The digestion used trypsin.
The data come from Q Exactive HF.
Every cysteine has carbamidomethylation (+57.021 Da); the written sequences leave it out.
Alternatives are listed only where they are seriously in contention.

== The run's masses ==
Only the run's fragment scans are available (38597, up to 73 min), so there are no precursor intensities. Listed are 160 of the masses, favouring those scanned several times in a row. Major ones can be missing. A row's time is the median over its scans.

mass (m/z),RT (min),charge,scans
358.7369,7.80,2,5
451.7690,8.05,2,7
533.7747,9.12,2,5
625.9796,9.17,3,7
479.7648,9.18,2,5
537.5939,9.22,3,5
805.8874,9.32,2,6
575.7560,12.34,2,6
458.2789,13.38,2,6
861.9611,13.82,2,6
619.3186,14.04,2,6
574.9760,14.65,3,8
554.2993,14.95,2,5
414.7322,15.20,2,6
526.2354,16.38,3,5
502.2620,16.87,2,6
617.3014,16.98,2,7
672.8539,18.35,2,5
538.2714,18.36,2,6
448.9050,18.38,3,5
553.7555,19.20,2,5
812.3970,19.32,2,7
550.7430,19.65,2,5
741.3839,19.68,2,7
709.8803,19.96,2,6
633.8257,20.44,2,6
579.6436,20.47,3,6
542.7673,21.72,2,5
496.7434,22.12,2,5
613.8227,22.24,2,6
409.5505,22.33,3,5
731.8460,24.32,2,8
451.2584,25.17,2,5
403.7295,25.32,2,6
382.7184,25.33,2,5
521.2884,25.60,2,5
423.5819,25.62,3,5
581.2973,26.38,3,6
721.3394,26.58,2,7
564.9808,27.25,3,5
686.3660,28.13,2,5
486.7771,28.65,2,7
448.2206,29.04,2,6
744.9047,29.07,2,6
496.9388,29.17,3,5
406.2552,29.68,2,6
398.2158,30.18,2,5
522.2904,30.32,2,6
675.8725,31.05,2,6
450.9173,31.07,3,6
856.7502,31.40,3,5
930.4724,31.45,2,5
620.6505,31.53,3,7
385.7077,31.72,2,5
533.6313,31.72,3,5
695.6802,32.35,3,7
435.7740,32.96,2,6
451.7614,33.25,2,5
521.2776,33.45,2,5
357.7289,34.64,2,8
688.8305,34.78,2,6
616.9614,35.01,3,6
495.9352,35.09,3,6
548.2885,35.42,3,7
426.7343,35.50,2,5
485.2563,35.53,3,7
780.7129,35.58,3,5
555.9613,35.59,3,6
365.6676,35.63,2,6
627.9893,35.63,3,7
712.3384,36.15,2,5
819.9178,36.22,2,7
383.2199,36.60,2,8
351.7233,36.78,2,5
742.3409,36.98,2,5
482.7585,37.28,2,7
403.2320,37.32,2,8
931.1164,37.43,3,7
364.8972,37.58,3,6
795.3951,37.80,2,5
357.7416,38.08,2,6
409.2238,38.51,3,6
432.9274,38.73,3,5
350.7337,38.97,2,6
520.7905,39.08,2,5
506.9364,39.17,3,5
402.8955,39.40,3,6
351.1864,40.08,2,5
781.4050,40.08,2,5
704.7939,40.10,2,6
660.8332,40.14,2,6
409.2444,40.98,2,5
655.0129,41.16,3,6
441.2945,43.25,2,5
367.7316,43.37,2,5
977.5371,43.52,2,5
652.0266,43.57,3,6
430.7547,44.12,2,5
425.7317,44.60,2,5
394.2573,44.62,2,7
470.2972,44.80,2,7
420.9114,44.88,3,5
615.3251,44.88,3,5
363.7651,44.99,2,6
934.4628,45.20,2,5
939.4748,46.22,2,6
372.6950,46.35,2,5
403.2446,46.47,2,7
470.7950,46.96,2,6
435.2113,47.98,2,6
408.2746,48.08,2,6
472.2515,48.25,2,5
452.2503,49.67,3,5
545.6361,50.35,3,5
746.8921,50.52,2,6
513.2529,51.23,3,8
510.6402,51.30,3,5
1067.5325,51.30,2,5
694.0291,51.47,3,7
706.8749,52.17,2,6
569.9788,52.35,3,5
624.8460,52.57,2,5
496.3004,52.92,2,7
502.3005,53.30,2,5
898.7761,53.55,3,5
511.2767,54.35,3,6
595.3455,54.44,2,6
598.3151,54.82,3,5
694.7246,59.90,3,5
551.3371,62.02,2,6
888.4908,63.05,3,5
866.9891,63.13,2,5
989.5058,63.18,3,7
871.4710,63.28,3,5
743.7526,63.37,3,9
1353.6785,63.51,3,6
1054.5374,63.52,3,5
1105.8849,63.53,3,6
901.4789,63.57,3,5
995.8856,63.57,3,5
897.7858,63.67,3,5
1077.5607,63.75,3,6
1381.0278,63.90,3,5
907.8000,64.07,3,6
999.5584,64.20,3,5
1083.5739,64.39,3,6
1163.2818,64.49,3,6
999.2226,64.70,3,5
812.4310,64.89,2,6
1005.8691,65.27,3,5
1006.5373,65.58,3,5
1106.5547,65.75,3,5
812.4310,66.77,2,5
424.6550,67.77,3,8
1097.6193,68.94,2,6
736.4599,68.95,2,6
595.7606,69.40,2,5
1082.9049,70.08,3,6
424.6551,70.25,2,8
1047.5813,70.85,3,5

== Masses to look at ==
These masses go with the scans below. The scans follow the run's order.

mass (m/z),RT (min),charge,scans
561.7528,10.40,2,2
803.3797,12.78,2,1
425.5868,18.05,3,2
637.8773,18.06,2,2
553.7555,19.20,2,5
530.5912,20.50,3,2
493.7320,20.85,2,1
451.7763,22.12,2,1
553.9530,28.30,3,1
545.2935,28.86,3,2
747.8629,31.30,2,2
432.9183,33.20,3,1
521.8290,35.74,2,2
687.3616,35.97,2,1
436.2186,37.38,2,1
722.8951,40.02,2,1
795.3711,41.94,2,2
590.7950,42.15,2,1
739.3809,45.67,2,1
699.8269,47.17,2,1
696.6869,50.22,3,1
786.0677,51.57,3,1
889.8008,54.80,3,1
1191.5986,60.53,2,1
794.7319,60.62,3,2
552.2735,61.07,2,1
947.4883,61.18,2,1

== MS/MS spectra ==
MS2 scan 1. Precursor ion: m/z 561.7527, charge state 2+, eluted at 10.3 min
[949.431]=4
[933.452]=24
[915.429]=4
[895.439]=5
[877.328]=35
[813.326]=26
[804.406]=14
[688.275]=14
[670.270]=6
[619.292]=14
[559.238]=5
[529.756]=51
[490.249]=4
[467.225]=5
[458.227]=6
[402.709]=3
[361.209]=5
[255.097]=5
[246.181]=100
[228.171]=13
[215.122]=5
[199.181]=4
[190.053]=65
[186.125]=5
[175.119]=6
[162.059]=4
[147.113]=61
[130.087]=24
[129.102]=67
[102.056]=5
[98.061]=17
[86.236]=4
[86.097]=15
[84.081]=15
Candidate: (ac)-M(ox)EGKEEDVK
Match confidence: 99%
Other candidates: n/a
Peaks accounted for: 147.113 y1, 246.181 y2, 361.209 y3, 490.249 y4, 619.292 y5, 804.406 y7, 402.709 y7²⁺, 933.452 y8, 467.225 y8²⁺, 190.053 b1, 877.328 b7, 129.102 y1-H2O, 130.087 y1-NH3, 228.171 y2-H2O, 458.227 y8-H2O²⁺, 255.097 b2-CH4SO, 813.326 b7-CH4SO, 162.059 a1, 529.756 prec-CH4SO²⁺, 186.125 int(GK), 84.081 immonium K-NH3, 102.056 immonium E

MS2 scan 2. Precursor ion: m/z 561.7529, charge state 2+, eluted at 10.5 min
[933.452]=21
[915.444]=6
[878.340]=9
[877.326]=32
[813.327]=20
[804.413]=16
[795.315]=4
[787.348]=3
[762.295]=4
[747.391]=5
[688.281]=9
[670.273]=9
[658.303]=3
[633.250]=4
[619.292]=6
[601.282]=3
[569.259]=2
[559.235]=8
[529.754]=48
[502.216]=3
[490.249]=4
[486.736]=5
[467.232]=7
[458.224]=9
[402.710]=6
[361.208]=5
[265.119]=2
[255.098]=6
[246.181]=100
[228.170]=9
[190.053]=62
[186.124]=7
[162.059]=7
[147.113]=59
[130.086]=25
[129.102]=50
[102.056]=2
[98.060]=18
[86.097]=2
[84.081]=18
Same precursor as scan 1 and at about the same time. Recurring here: that scan's y2, y3, y4, y5, y7, y7²⁺, y8 and y8²⁺.
Candidate: (ac)-M(ox)EGKEEDVK
Match confidence: 99%
Other candidates: n/a
Peaks accounted for: 147.113 y1, 246.181 y2, 361.208 y3, 490.249 y4, 619.292 y5, 747.391 y6, 804.413 y7, 402.710 y7²⁺, 933.452 y8, 467.232 y8²⁺, 190.053 b1, 633.250 b5, 762.295 b6, 877.326 b7, 129.102 y1-H2O, 130.086 y1-NH3, 228.170 y2-H2O, 601.282 y5-H2O, 915.444 y8-H2O, 458.224 y8-H2O²⁺, 255.098 b2-CH4SO, 569.259 b5-CH4SO, 813.327 b7-CH4SO, 162.059 a1, 529.754 prec-CH4SO²⁺, 186.124 int(GK), 502.216 int(KEED), 84.081 immonium K-NH3, 102.056 immonium E

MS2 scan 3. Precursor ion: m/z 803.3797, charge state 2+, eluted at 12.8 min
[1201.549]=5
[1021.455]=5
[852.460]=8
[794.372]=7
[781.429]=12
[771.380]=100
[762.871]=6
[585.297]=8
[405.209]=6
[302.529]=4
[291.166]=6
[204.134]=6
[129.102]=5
Candidate: IGREEPVASM(ox)DNSGK
Match confidence: 45%
Other candidates: LGREEPVASM(ox)DNSGK - 45%
Peaks accounted for (top candidate): 204.134 y2, 291.166 y3, 405.209 y4, 1021.455 y10, 585.297 b5, 781.429 b7, 852.460 b8, 1201.549 b11, 129.102 y1-H2O, 771.380 prec-CH4SO²⁺, 794.372 prec-H2O²⁺

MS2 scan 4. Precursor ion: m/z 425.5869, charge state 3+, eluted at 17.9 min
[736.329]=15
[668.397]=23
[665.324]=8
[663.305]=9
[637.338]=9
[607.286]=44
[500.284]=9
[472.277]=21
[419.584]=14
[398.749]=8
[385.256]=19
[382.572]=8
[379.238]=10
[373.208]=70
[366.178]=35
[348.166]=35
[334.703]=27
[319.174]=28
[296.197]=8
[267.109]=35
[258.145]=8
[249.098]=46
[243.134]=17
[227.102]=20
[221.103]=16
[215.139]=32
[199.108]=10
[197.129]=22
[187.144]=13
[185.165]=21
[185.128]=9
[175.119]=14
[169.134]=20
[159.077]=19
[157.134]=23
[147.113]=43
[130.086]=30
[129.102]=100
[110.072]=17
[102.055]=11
Candidate: EHVIKPVVPEK
Match confidence: 99%
Other candidates: n/a
Peaks accounted for: 147.113 y1, 373.208 y3, 472.277 y4, 668.397 y6, 334.703 y6²⁺, 398.749 y7²⁺, 382.572 y10³⁺, 267.109 b2, 366.178 b3, 129.102 y1-H2O, 130.086 y1-NH3, 258.145 y2-H2O, 249.098 b2-H2O, 348.166 b3-H2O, 102.055 a1, 419.584 prec-H2O³⁺, 169.134 int(PV-CO), 197.129 int(PV), 199.108 int(PE-CO), 227.102 int(PE), 296.197 int(PVV), 110.072 immonium H

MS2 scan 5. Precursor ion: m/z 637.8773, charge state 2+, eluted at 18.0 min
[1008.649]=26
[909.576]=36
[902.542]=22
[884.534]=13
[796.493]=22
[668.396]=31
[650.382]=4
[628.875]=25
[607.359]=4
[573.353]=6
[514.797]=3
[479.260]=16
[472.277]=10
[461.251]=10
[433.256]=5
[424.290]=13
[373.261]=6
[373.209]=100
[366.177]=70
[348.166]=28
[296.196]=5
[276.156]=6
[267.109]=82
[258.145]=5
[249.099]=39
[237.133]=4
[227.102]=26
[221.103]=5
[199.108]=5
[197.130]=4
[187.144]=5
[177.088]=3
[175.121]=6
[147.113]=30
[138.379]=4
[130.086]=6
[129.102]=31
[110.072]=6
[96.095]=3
Same neutral mass as scan 4, in a different charge state and at about the same time. Recurring here: that scan's b2, b3, y1, y3, y4 and y6.
Candidate: EHVIKPVVPEK
Match confidence: 99%
Other candidates: n/a
Peaks accounted for: 147.113 y1, 276.156 y2, 373.209 y3, 472.277 y4, 668.396 y6, 796.493 y7, 909.576 y8, 1008.649 y9, 573.353 y10²⁺, 267.109 b2, 366.177 b3, 479.260 b4, 607.359 b5, 902.542 b8, 129.102 y1-H2O, 130.086 y1-NH3, 258.145 y2-H2O, 650.382 y6-H2O, 249.099 b2-H2O, 348.166 b3-H2O, 461.251 b4-H2O, 884.534 b8-H2O, 628.875 prec-H2O²⁺, 197.130 int(PV), 199.108 int(PE-CO), 227.102 int(PE), 237.133 int(HV), 296.196 int(PVV), 424.290 int(KPVV), 110.072 immonium H

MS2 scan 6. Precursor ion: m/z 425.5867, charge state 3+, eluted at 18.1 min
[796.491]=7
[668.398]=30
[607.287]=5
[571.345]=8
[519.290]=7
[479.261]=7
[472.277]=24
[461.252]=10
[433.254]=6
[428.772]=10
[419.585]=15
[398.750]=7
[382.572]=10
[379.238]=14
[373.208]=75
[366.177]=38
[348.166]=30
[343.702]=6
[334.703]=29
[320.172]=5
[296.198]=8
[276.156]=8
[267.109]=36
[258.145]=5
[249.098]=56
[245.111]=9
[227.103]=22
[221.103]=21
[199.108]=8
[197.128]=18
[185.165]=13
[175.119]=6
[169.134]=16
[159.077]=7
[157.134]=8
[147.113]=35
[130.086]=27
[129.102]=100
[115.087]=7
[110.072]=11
Same precursor as scan 4 and at about the same time. The peaks in common include scan 4's b3, y1, y3, y4, y6, y6²⁺, y7²⁺ and y10³⁺.
Candidate: EHVIKPVVPEK
Match confidence: 99%
Other candidates: n/a
Peaks accounted for: 147.113 y1, 276.156 y2, 373.208 y3, 472.277 y4, 571.345 y5, 668.398 y6, 334.703 y6²⁺, 796.491 y7, 398.750 y7²⁺, 382.572 y10³⁺, 267.109 b2, 366.177 b3, 479.261 b4, 129.102 y1-H2O, 130.086 y1-NH3, 258.145 y2-H2O, 249.098 b2-H2O, 348.166 b3-H2O, 461.252 b4-H2O, 343.702 b6-H2O²⁺, 419.585 prec-H2O³⁺, 169.134 int(PV-CO), 197.128 int(PV), 199.108 int(PE-CO), 227.103 int(PE), 296.198 int(PVV), 110.072 immonium H

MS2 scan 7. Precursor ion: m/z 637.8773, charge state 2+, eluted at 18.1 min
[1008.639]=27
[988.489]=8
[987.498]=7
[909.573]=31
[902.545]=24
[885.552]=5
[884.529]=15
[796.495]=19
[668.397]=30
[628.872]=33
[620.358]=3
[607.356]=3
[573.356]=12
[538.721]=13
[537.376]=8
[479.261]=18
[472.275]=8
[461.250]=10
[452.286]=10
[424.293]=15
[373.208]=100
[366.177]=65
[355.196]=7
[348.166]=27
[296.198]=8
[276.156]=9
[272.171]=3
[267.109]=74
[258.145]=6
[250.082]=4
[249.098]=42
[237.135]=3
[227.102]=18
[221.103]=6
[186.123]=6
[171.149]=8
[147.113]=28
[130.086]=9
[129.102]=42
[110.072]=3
The same precursor as scan 5 and at about the same time. Shared peaks include scan 5's y2, y3, y4, y6, y7, y8, y9 and y10²⁺.
Candidate: EHVIKPVVPEK
Match confidence: 99%
Other candidates: n/a
Peaks accounted for: 147.113 y1, 276.156 y2, 373.208 y3, 472.275 y4, 668.397 y6, 796.495 y7, 909.573 y8, 1008.639 y9, 573.356 y10²⁺, 267.109 b2, 366.177 b3, 479.261 b4, 607.356 b5, 902.545 b8, 129.102 y1-H2O, 130.086 y1-NH3, 258.145 y2-H2O, 355.196 y3-H2O, 249.098 b2-H2O, 348.166 b3-H2O, 461.250 b4-H2O, 884.529 b8-H2O, 628.872 prec-H2O²⁺, 227.102 int(PE), 237.135 int(HV), 296.198 int(PVV), 424.293 int(KPVV), 110.072 immonium H

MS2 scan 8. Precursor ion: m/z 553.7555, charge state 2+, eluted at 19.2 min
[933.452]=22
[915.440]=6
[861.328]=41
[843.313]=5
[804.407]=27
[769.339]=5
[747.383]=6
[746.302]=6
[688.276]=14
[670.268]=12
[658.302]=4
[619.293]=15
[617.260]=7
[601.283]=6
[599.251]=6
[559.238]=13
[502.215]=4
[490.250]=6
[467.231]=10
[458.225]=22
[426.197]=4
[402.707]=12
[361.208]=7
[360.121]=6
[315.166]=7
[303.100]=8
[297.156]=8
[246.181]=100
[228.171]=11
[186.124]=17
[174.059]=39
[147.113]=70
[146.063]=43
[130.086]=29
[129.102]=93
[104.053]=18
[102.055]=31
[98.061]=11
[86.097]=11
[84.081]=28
Against scan 1, the neutral mass is about 15.99 Da lighter. The peaks in common include that scan's y2, y3, y4, y5, y7, y7²⁺, y8 and y8²⁺. Moved by the same mass: scan 1's b1 to 174.059, b7 to 861.328.
Candidate: (ac)-MEGKEEDVK
Match confidence: 99%
Other candidates: n/a
Peaks accounted for: 147.113 y1, 246.181 y2, 361.208 y3, 490.250 y4, 619.293 y5, 747.383 y6, 804.407 y7, 402.707 y7²⁺, 933.452 y8, 467.231 y8²⁺, 174.059 b1, 303.100 b2, 360.121 b3, 617.260 b5, 746.302 b6, 861.328 b7, 129.102 y1-H2O, 130.086 y1-NH3, 228.171 y2-H2O, 601.283 y5-H2O, 915.440 y8-H2O, 458.225 y8-H2O²⁺, 599.251 b5-H2O, 843.313 b7-H2O, 146.063 a1, 186.124 int(GK), 297.156 int(EGK-H2O), 315.166 int(EGK), 502.215 int(KEED), 84.081 immonium K-NH3, 102.055 immonium E, 104.053 immonium M

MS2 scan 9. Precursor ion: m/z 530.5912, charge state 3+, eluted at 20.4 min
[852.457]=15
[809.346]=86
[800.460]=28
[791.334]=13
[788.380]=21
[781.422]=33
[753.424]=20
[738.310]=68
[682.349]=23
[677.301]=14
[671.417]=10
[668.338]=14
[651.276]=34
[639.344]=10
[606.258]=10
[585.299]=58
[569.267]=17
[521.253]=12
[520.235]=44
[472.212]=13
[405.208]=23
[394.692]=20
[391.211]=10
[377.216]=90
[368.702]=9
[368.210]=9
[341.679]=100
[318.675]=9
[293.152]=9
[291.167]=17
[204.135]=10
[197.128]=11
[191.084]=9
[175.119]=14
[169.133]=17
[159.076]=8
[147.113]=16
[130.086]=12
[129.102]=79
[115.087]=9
Candidate: IGREEPVASMDNSGK
Match confidence: 50%
Other candidates: LGREEPVASMDNSGK - 50%
Peaks accounted for (top candidate): 147.113 y1, 204.135 y2, 291.167 y3, 405.208 y4, 520.235 y5, 651.276 y6, 738.310 y7, 809.346 y8, 585.299 b5, 293.152 b5²⁺, 682.349 b6, 341.679 b6²⁺, 781.422 b7, 391.211 b7²⁺, 852.457 b8, 129.102 y1-H2O, 130.086 y1-NH3, 791.334 y8-H2O, 753.424 a7, 159.076 int(AS), 169.133 int(PV-CO), 197.128 int(PV), 472.212 int(GREE)

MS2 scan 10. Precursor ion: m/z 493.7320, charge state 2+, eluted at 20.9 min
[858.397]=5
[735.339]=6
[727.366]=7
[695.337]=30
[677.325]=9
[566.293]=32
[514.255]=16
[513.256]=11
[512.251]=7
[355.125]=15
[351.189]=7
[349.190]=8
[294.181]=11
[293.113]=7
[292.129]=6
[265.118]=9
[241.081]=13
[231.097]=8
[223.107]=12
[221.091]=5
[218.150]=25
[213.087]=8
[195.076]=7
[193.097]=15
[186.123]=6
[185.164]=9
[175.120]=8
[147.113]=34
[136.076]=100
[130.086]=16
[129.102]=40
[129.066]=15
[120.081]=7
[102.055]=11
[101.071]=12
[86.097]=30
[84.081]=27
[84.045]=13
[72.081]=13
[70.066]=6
Candidate: AGYQGDTFK
Match confidence: 95%
Other candidates: n/a
Peaks accounted for: 147.113 y1, 294.181 y2, 695.337 y6, 858.397 y7, 129.066 b2, 292.129 b3, 129.102 y1-H2O, 130.086 y1-NH3, 677.325 y6-H2O, 101.071 a2, 84.045 immonium Q-NH3, 84.081 immonium K-NH3, 120.081 immonium F, 136.076 immonium Y

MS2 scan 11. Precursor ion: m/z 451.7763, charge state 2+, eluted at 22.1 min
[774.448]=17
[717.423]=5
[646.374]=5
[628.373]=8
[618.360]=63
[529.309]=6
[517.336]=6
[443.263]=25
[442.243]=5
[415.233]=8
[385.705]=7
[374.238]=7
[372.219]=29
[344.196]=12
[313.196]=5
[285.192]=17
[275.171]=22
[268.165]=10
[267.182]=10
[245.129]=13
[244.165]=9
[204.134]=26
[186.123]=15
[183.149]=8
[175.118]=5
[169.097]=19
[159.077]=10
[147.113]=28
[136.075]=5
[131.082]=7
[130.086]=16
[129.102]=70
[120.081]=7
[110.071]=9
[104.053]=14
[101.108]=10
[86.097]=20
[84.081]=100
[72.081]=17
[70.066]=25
Candidate: KGVPFVAGK
Match confidence: 99%
Other candidates: n/a
Peaks accounted for: 147.113 y1, 204.134 y2, 275.171 y3, 374.238 y4, 618.360 y6, 717.423 y7, 774.448 y8, 186.123 b2, 285.192 b3, 529.309 b5, 628.373 b6, 129.102 y1-H2O, 130.086 y1-NH3, 169.097 b2-NH3, 267.182 b3-H2O, 268.165 b3-NH3, 101.108 a1, 443.263 prec-NH3²⁺, 245.129 int(PF), 344.196 int(VPF), 415.233 int(PFVA), 70.066 immonium P, 72.081 immonium V, 84.081 immonium K-NH3, 120.081 immonium F

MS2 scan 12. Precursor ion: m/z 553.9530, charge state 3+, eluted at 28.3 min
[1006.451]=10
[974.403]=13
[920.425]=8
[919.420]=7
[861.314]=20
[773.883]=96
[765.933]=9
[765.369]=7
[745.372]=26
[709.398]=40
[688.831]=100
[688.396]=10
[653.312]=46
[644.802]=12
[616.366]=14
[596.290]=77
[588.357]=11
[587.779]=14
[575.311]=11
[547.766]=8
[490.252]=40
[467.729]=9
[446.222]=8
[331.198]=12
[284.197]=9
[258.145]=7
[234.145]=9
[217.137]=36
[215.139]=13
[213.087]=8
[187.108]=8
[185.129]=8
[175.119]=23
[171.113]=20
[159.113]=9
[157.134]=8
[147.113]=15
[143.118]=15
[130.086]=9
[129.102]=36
Candidate: LGIANPDFEDEKRR
Match confidence: 99%
Other candidates: n/a
Peaks accounted for: 175.119 y1, 588.357 y4, 490.252 y7²⁺, 547.766 y8²⁺, 596.290 y9²⁺, 653.312 y10²⁺, 688.831 y11²⁺, 745.372 y12²⁺, 773.883 y13²⁺, 171.113 b2, 284.197 b3, 587.779 y9-NH3²⁺, 644.802 y10-NH3²⁺, 765.369 y13-NH3²⁺, 143.118 a2, 157.134 int(IA-CO), 185.129 int(IA), 213.087 int(PD), 258.145 int(EK)

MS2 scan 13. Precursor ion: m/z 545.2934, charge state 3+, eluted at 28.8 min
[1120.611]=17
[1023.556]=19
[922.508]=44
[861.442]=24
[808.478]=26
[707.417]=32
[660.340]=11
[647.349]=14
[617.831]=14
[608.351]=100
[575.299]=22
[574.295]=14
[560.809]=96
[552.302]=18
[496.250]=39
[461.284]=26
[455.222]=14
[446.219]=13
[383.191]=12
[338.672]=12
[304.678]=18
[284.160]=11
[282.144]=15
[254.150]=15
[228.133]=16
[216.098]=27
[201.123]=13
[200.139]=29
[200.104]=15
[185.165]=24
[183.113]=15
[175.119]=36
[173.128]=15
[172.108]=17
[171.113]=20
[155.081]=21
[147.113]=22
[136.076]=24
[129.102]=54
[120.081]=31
Candidate: QAVTNPTNTVFGTKR
Match confidence: 99%
Other candidates: n/a
Peaks accounted for: 175.119 y1, 461.284 y4, 608.351 y5, 304.678 y5²⁺, 707.417 y6, 808.478 y7, 922.508 y8, 1023.556 y9, 1120.611 y10, 560.809 y10²⁺, 617.831 y11²⁺, 200.104 b2, 552.302 y10-NH3²⁺, 282.144 b3-NH3, 383.191 b4-NH3, 496.250 b5-H2O, 172.108 a2, 171.113 int(AV), 173.128 int(VT-CO), 183.113 int(VT-H2O), 201.123 int(VT), 216.098 int(TN), 120.081 immonium F

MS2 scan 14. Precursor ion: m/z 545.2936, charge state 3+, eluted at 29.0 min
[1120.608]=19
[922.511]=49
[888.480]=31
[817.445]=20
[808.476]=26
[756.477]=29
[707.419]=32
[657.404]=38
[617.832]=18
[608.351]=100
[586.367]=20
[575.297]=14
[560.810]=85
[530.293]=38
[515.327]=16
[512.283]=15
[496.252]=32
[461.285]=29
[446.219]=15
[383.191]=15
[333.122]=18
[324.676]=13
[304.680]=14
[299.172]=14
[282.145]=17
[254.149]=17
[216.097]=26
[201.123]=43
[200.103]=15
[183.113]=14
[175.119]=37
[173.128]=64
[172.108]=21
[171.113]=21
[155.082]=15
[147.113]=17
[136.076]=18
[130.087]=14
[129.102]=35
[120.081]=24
Same precursor as scan 13 and at about the same time. Shared peaks include that scan's y5, y5²⁺, y6, y7, y8, y10, y10²⁺ and y11²⁺.
Candidate: QAVTNPTNTVFGTKR
Match confidence: 99%
Other candidates: n/a
Peaks accounted for: 175.119 y1, 461.285 y4, 608.351 y5, 304.680 y5²⁺, 707.419 y6, 808.476 y7, 922.511 y8, 512.283 y9²⁺, 1120.608 y10, 560.810 y10²⁺, 617.832 y11²⁺, 200.103 b2, 299.172 b3, 282.145 b3-NH3, 383.191 b4-NH3, 496.252 b5-H2O, 172.108 a2, 171.113 int(AV), 173.128 int(VT-CO), 183.113 int(VT-H2O), 201.123 int(VT), 216.097 int(TN), 120.081 immonium F

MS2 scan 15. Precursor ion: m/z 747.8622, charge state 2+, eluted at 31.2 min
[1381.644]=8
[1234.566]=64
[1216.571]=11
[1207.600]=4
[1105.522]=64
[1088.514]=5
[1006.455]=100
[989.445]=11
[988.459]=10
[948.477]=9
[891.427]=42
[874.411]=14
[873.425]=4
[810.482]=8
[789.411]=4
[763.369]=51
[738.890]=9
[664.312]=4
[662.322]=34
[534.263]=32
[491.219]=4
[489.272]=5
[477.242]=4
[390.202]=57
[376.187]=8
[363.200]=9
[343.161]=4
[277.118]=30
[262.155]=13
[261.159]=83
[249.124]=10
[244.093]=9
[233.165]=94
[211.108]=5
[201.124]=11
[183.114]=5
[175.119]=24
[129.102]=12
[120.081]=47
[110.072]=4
Candidate: LFEVDQTQGNTSR
Match confidence: 99%
Other candidates: n/a
Peaks accounted for: 175.119 y1, 363.200 y3, 477.242 y4, 534.263 y5, 662.322 y6, 763.369 y7, 891.427 y8, 1006.455 y9, 1105.522 y10, 1234.566 y11, 1381.644 y12, 261.159 b2, 390.202 b3, 489.272 b4, 873.425 y8-H2O, 233.165 a2, 244.093 int(DQ), 249.124 int(FE-CO), 277.118 int(FE), 343.161 int(VDQ), 376.187 int(FEV), 120.081 immonium F

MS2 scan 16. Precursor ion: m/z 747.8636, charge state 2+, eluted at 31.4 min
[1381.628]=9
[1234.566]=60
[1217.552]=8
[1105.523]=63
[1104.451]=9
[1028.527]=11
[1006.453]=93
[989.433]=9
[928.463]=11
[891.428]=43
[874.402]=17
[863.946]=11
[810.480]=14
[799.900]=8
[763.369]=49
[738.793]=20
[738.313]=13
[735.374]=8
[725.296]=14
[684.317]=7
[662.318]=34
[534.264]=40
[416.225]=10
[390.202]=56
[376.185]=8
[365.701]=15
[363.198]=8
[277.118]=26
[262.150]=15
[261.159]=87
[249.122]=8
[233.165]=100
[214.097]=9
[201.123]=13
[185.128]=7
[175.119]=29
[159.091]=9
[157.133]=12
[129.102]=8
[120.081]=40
The same precursor as scan 15 and at about the same time. The peaks in common include that scan's y5, y6, y7, y8, y9, y10, y11 and y12.
Candidate: LFEVDQTQGNTSR
Match confidence: 99%
Other candidates: n/a
Peaks accounted for: 175.119 y1, 262.150 y2, 363.198 y3, 534.264 y5, 662.318 y6, 763.369 y7, 891.428 y8, 1006.453 y9, 1105.523 y10, 1234.566 y11, 1381.628 y12, 261.159 b2, 390.202 b3, 874.402 y8-NH3, 989.433 y9-NH3, 233.165 a2, 249.122 int(FE-CO), 277.118 int(FE), 376.185 int(FEV), 120.081 immonium F

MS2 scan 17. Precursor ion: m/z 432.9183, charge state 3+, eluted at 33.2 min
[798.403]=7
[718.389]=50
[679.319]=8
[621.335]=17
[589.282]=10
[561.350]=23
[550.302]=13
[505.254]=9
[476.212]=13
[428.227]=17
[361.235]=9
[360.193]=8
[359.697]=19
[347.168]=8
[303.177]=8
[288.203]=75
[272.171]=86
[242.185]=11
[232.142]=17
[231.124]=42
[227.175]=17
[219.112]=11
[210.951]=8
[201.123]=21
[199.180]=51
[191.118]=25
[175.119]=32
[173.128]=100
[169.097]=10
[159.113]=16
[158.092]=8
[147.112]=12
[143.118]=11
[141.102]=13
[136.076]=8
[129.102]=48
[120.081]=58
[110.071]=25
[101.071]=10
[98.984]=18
Candidate: KLLSHPAFDLR
Match confidence: 99%
Other candidates: n/a
Peaks accounted for: 175.119 y1, 288.203 y2, 550.302 y4, 621.335 y5, 718.389 y6, 359.697 y6²⁺, 428.227 y7²⁺, 242.185 b2, 158.092 y1-NH3, 561.350 b5-H2O, 110.071 immonium H, 120.081 immonium F

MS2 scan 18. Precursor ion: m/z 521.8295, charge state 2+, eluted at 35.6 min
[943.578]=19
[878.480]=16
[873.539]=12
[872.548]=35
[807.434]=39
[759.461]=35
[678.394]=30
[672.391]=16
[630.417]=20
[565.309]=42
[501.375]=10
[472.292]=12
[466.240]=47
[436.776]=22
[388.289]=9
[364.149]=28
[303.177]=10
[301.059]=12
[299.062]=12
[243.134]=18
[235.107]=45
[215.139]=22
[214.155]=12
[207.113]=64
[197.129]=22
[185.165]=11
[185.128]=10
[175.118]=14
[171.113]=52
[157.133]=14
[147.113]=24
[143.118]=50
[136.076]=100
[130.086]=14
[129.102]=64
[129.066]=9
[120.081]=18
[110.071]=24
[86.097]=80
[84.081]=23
Candidate: VALEEIKLK
Match confidence: 99%
Other candidates: n/a
Peaks accounted for: 147.113 y1, 388.289 y3, 501.375 y4, 630.417 y5, 759.461 y6, 872.548 y7, 436.776 y7²⁺, 943.578 y8, 472.292 y8²⁺, 171.113 b2, 129.102 y1-H2O, 130.086 y1-NH3, 143.118 a2, 84.081 immonium K-NH3, 86.097 immonium L/I
Probably mixed in: YAELVYAGR, charge 2, m/z 521.27; its peaks: 175.118 y1, 235.107 b2, 303.177 y3, 364.149 b3, 466.240 y4, 565.309 y5, 678.394 y6, 807.434 y7

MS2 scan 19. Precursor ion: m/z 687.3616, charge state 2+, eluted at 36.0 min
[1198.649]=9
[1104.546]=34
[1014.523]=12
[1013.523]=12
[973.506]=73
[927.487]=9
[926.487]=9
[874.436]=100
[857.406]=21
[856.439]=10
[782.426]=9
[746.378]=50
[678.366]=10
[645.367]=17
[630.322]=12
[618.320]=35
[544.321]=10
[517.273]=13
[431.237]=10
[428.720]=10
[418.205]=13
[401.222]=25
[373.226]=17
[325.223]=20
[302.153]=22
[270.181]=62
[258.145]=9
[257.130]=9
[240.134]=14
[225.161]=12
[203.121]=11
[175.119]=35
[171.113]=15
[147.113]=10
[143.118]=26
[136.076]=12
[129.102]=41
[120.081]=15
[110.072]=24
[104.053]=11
Candidate: VGLMVQQTVNER
Match confidence: 99%
Other candidates: n/a
Peaks accounted for: 175.119 y1, 418.205 y3, 517.273 y4, 618.320 y5, 746.378 y6, 874.436 y7, 973.506 y8, 1104.546 y9, 270.181 b3, 401.222 b4, 857.406 y7-NH3, 428.720 y7-H2O²⁺, 129.102 a2, 373.226 a4, 143.118 int(GL-CO), 171.113 int(GL), 302.153 int(GLM), 104.053 immonium M

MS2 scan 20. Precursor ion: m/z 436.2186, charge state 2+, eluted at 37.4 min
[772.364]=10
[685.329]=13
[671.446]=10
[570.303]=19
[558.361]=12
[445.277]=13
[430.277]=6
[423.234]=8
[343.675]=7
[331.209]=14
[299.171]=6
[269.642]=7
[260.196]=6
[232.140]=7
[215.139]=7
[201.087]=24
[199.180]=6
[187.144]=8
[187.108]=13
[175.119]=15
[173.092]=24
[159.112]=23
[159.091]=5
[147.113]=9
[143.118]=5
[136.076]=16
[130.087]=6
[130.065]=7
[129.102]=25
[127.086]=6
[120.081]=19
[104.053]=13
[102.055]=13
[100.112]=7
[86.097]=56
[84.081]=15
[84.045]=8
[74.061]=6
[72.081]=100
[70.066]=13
Candidate: VSDFFTR
Match confidence: 99%
Other candidates: n/a
Peaks accounted for: 175.119 y1, 423.234 y3, 570.303 y4, 685.329 y5, 772.364 y6, 187.108 b2, 159.112 a2, 72.081 immonium V, 74.061 immonium T, 120.081 immonium F

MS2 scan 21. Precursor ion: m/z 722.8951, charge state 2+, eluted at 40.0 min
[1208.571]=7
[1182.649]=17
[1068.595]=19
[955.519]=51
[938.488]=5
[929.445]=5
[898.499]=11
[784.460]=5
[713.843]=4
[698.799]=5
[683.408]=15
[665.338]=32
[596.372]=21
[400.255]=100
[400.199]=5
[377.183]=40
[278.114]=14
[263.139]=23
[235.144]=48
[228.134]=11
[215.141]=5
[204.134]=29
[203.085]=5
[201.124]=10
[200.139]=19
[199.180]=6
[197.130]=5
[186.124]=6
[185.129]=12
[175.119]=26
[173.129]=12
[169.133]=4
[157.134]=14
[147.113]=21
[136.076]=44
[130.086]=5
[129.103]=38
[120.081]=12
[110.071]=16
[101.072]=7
Candidate: VYNLGNTSPVPVGK
Match confidence: 99%
Other candidates: n/a
Peaks accounted for: 147.113 y1, 204.134 y2, 400.255 y4, 596.372 y6, 683.408 y7, 784.460 y8, 898.499 y9, 955.519 y10, 1068.595 y11, 1182.649 y12, 263.139 b2, 377.183 b3, 129.103 y1-H2O, 130.086 y1-NH3, 186.124 y2-H2O, 938.488 y10-NH3, 929.445 b9-NH3, 235.144 a2, 169.133 int(PV-CO), 197.130 int(PV), 200.139 int(NL-CO), 228.134 int(NL), 278.114 int(YN), 136.076 immonium Y

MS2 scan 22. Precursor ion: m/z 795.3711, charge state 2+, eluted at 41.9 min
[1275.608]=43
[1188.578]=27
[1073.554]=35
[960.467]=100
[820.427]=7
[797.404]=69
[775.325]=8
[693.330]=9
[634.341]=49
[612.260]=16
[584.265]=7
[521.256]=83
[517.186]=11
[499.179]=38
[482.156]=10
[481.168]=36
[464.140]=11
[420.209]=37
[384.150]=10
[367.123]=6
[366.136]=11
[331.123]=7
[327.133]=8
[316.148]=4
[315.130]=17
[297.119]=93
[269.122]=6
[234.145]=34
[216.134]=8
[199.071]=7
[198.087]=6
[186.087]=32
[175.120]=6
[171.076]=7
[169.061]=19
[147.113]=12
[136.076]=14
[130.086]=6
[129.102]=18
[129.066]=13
Candidate: EGQSDIYYITGESK
Match confidence: 99%
Other candidates: n/a
Peaks accounted for: 147.113 y1, 234.145 y2, 420.209 y4, 521.256 y5, 634.341 y6, 797.404 y7, 960.467 y8, 1073.554 y9, 1188.578 y10, 1275.608 y11, 315.130 b3, 517.186 b5, 129.102 y1-H2O, 130.086 y1-NH3, 216.134 y2-H2O, 693.330 y12-H2O²⁺, 169.061 b2-H2O, 297.119 b3-H2O, 384.150 b4-H2O, 499.179 b5-H2O, 612.260 b6-H2O, 775.325 b7-H2O, 186.087 int(GQ), 316.148 int(SDI), 327.133 int(YY), 331.123 int(QSD), 136.076 immonium Y

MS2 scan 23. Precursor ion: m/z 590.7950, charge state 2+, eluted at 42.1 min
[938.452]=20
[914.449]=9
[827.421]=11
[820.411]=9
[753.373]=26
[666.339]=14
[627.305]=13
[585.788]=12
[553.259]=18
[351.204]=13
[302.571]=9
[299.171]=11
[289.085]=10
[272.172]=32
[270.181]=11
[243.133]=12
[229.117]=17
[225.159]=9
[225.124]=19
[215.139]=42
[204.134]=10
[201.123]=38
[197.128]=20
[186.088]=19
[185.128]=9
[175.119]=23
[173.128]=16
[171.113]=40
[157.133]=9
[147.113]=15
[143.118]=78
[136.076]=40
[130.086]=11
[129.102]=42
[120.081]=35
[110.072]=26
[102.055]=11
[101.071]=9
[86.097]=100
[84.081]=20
Candidate: ELGQSLSDFGK
Match confidence: 99%
Other candidates: n/a
Peaks accounted for: 147.113 y1, 204.134 y2, 351.204 y3, 553.259 y5, 666.339 y6, 753.373 y7, 938.452 y9, 243.133 b2, 129.102 y1-H2O, 130.086 y1-NH3, 225.124 b2-H2O, 102.055 a1, 215.139 a2, 299.171 int(LGQ), 84.081 immonium K-NH3, 86.097 immonium L/I, 101.071 immonium Q, 120.081 immonium F

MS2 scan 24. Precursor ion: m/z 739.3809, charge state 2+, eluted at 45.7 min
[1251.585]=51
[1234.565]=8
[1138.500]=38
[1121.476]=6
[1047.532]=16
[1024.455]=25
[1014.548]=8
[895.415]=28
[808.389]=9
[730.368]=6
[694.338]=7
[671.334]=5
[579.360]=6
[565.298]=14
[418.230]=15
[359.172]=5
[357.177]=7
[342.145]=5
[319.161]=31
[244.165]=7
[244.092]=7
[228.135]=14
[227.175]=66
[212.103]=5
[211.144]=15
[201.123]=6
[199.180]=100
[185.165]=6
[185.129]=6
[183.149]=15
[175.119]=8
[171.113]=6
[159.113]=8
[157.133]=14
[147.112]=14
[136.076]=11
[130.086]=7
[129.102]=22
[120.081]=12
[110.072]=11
Candidate: unassigned

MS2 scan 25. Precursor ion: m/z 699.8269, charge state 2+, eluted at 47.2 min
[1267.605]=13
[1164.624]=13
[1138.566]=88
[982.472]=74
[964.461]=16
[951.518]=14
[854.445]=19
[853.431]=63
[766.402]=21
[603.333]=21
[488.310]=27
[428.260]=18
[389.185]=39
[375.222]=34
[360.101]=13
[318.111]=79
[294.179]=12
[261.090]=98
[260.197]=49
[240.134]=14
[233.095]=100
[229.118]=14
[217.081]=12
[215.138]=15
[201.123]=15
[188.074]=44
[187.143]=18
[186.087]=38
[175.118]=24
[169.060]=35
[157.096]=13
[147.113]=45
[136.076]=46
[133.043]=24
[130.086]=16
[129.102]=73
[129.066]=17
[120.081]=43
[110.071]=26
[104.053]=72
Candidate: MEGVESYDIDIK
Match confidence: 99%
Other candidates: n/a
Peaks accounted for: 147.113 y1, 260.197 y2, 375.222 y3, 488.310 y4, 603.333 y5, 766.402 y6, 853.431 y7, 982.472 y8, 1138.566 y10, 1267.605 y11, 261.090 b2, 318.111 b3, 129.102 y1-H2O, 130.086 y1-NH3, 964.461 y8-H2O, 233.095 a2, 157.096 int(GV), 201.123 int(VE-CO), 217.081 int(ES), 229.118 int(VE), 104.053 immonium M, 136.076 immonium Y

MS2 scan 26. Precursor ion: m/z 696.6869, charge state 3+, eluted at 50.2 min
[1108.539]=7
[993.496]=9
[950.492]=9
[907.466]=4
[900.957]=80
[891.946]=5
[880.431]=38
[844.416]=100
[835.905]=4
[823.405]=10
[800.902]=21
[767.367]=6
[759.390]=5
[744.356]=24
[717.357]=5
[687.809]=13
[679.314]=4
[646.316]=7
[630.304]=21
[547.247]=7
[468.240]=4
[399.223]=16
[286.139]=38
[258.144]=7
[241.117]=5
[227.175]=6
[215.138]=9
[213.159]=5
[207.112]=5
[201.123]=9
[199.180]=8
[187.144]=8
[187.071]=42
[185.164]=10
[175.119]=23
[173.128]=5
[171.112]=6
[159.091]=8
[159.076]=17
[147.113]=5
Candidate: DAVISLIDQEREGEQIDR with an M+2 precursor
Match confidence: 99%
Other candidates: n/a
Peaks accounted for: 175.119 y1, 717.357 y6, 630.304 y10²⁺, 687.809 y11²⁺, 744.356 y12²⁺, 800.902 y13²⁺, 844.416 y14²⁺, 900.957 y15²⁺, 950.492 y16²⁺, 187.071 b2, 286.139 b3, 399.223 b4, 835.905 y14-NH3²⁺, 891.946 y15-H2O²⁺, 468.240 b5-H2O, 159.076 a2, 258.144 a3, 171.112 int(AV), 173.128 int(IS-CO), 185.164 int(VI-CO), 199.180 int(LI-CO), 201.123 int(IS), 213.159 int(VI), 227.175 int(LI)

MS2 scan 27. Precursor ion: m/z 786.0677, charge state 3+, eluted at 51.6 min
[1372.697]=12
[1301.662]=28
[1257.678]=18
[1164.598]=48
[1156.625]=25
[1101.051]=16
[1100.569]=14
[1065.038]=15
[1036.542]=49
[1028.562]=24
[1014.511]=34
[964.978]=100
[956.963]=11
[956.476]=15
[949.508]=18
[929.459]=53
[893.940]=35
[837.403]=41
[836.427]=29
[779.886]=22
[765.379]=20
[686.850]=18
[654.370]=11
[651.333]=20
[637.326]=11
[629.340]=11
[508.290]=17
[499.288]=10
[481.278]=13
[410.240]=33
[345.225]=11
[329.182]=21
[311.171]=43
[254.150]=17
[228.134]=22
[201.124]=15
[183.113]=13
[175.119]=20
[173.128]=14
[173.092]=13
Candidate: GVATVAALDADAHQSLAQEYGIR
Match confidence: 99%
Other candidates: n/a
Peaks accounted for: 175.119 y1, 345.225 y3, 508.290 y4, 637.326 y5, 836.427 y7, 949.508 y8, 1036.542 y9, 1164.598 y10, 1301.662 y11, 651.333 y11²⁺, 1372.697 y12, 686.850 y12²⁺, 779.886 y14²⁺, 837.403 y15²⁺, 893.940 y16²⁺, 929.459 y17²⁺, 964.978 y18²⁺, 1014.511 y19²⁺, 1065.038 y20²⁺, 228.134 b3, 329.182 b4, 499.288 b6, 311.171 b4-H2O, 410.240 b5-H2O, 481.278 b6-H2O, 173.092 int(AT)
Probably mixed in: ISITGAGGFIASHIAR, charge 2, m/z 785.94; its peaks: 201.124 b2, 654.370 y6, 1028.562 y10, 1156.625 y12, 1257.678 y13

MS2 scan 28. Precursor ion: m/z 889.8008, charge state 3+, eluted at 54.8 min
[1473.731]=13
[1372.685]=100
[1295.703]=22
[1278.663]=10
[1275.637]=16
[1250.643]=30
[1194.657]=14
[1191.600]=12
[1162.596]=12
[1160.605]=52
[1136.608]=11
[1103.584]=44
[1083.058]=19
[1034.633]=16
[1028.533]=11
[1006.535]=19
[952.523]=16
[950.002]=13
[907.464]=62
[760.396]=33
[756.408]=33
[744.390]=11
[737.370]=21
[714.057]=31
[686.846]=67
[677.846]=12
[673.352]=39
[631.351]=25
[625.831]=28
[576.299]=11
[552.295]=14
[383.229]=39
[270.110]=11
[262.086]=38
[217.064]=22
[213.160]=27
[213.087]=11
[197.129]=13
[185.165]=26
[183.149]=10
Candidate: M(ox)NPIGKVPVLETPDGPVFESNAIAR
Match confidence: 99%
Other candidates: n/a
Peaks accounted for: 631.351 y6, 760.396 y7, 907.464 y8, 1006.535 y9, 1103.584 y10, 552.295 y10²⁺, 1160.605 y11, 1275.637 y12, 1372.685 y13, 686.846 y13²⁺, 1473.731 y14, 737.370 y14²⁺, 262.086 b2, 756.408 b7, 952.523 b9, 1194.657 b11, 1295.703 b12, 677.846 y13-H2O²⁺, 185.165 int(VL-CO), 197.129 int(VP), 213.087 int(PD), 213.160 int(VL), 270.110 int(PDG)

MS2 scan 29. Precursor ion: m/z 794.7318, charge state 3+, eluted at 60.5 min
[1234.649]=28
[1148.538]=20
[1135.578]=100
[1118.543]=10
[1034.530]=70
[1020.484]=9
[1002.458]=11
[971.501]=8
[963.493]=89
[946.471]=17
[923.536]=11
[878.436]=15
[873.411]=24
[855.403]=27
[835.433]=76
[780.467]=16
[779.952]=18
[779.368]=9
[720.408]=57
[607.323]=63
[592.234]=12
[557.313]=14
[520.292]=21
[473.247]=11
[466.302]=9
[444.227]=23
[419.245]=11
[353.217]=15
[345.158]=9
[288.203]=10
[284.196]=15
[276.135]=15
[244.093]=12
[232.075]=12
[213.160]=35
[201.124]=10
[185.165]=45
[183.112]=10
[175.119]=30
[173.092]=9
Candidate: VIACIGDGSFQVTAQDISTMLR
Match confidence: 85%
Other candidates: VIACIGDGSFQVTAQEVSTMLR - 10%
Peaks accounted for (top candidate): 175.119 y1, 288.203 y2, 419.245 y3, 520.292 y4, 607.323 y5, 720.408 y6, 835.433 y7, 963.493 y8, 1034.530 y9, 1135.578 y10, 1234.649 y11, 213.160 b2, 284.196 b3, 444.227 b4, 557.313 b5, 873.411 b9, 1020.484 b10, 1148.538 b11, 946.471 y8-NH3, 473.247 y8-H2O²⁺, 1118.543 y10-NH3, 855.403 b9-H2O, 185.165 a2, 173.092 int(TA), 183.112 int(VT-H2O), 201.124 int(VT), 232.075 int(AC), 244.093 int(QD), 276.135 int(FQ), 345.158 int(IAC)

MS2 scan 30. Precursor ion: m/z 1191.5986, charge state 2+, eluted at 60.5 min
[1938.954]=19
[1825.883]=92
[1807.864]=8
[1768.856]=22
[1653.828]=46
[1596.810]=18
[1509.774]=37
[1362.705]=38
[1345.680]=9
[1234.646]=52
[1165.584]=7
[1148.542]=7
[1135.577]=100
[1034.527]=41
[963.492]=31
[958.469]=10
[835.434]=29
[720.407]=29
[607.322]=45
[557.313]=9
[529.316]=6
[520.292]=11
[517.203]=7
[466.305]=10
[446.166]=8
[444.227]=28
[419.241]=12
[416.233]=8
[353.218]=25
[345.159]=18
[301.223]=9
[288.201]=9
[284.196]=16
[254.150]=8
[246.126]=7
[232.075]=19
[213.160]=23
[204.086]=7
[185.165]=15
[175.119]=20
Same neutral mass as scan 29, at another charge and at about the same time. The peaks in common include that scan's y4, y5, y6, y7, y8, y9, y10 and y11.
Candidate: VIACIGDGSFQVTAQDISTMLR
Match confidence: 75%
Other candidates: VIACIGDGSFQVTAQEVSTMLR - 20%
Peaks accounted for (top candidate): 175.119 y1, 288.201 y2, 419.241 y3, 520.292 y4, 607.322 y5, 720.407 y6, 835.434 y7, 963.492 y8, 1034.527 y9, 1135.577 y10, 1234.646 y11, 1362.705 y12, 1509.774 y13, 1596.810 y14, 1653.828 y15, 1768.856 y16, 1825.883 y17, 1938.954 y18, 213.160 b2, 284.196 b3, 444.227 b4, 557.313 b5, 1148.542 b11, 1345.680 y12-NH3, 1807.864 y17-H2O, 185.165 a2, 416.233 a4, 529.316 a5, 232.075 int(AC), 345.159 int(IAC)

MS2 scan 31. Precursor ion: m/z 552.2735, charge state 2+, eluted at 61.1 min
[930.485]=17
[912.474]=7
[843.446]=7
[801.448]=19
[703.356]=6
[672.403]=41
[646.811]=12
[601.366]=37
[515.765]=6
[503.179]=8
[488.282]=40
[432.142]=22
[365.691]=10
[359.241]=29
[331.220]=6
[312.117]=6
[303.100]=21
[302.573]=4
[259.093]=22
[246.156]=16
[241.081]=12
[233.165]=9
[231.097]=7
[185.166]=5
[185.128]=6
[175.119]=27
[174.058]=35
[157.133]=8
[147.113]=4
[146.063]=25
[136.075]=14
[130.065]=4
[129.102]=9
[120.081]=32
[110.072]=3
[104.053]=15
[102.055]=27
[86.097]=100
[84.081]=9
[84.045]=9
Candidate: (ac)-MEEALELAR
Match confidence: 99%
Other candidates: n/a
Peaks accounted for: 175.119 y1, 246.156 y2, 359.241 y3, 488.282 y4, 601.366 y5, 672.403 y6, 801.448 y7, 930.485 y8, 174.058 b1, 303.100 b2, 432.142 b3, 503.179 b4, 912.474 y8-H2O, 146.063 a1, 157.133 int(AL-CO), 185.128 int(AL), 231.097 int(EE-CO), 241.081 int(EE-H2O), 259.093 int(EE), 84.045 immonium E-H2O, 86.097 immonium L/I, 102.055 immonium E, 104.053 immonium M

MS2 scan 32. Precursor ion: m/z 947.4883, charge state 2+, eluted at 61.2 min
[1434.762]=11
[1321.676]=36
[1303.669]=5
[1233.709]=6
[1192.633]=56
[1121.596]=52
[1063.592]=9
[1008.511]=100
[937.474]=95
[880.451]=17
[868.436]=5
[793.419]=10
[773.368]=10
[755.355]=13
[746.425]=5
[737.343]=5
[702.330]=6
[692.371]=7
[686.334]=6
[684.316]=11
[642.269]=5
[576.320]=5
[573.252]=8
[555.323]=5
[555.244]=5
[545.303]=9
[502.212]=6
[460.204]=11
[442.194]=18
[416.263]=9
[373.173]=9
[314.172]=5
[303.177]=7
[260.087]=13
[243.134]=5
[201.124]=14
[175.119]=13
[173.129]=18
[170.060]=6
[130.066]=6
Candidate: TVAEEMGIGFLGLGFQPK
Match confidence: 55%
Other candidates: n/a
Peaks accounted for: 576.320 y5, 746.425 y7, 1063.592 y10, 1233.709 y12, 201.124 b2, 173.129 a2

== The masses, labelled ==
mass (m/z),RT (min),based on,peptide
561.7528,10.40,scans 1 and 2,(ac)-M(ox)EGKEEDVK
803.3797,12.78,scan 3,IGREEPVASM(ox)DNSGK (I or L uncertain)
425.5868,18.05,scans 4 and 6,EHVIKPVVPEK
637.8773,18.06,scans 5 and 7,EHVIKPVVPEK
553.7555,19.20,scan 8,(ac)-MEGKEEDVK
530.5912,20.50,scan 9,IGREEPVASMDNSGK (I or L uncertain)
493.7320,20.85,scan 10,AGYQGDTFK
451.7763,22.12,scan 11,KGVPFVAGK
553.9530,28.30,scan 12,LGIANPDFEDEKRR
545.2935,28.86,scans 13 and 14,QAVTNPTNTVFGTKR
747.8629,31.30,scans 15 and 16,LFEVDQTQGNTSR
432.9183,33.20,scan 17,KLLSHPAFDLR
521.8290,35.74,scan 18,VALEEIKLK
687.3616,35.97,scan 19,VGLMVQQTVNER
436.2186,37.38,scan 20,VSDFFTR
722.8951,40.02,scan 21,VYNLGNTSPVPVGK
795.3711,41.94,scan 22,EGQSDIYYITGESK
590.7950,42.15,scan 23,ELGQSLSDFGK
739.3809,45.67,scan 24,unknown
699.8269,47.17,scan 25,MEGVESYDIDIK
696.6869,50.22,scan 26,DAVISLIDQEREGEQIDR with an M+2 precursor
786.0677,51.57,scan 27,GVATVAALDADAHQSLAQEYGIR
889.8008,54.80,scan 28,M(ox)NPIGKVPVLETPDGPVFESNAIAR
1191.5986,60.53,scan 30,VIACIGDGSFQVTAQDISTMLR (uncertain)
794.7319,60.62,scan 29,VIACIGDGSFQVTAQDISTMLR
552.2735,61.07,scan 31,(ac)-MEEALELAR
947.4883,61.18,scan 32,TVAEEMGIGFLGLGFQPK (uncertain)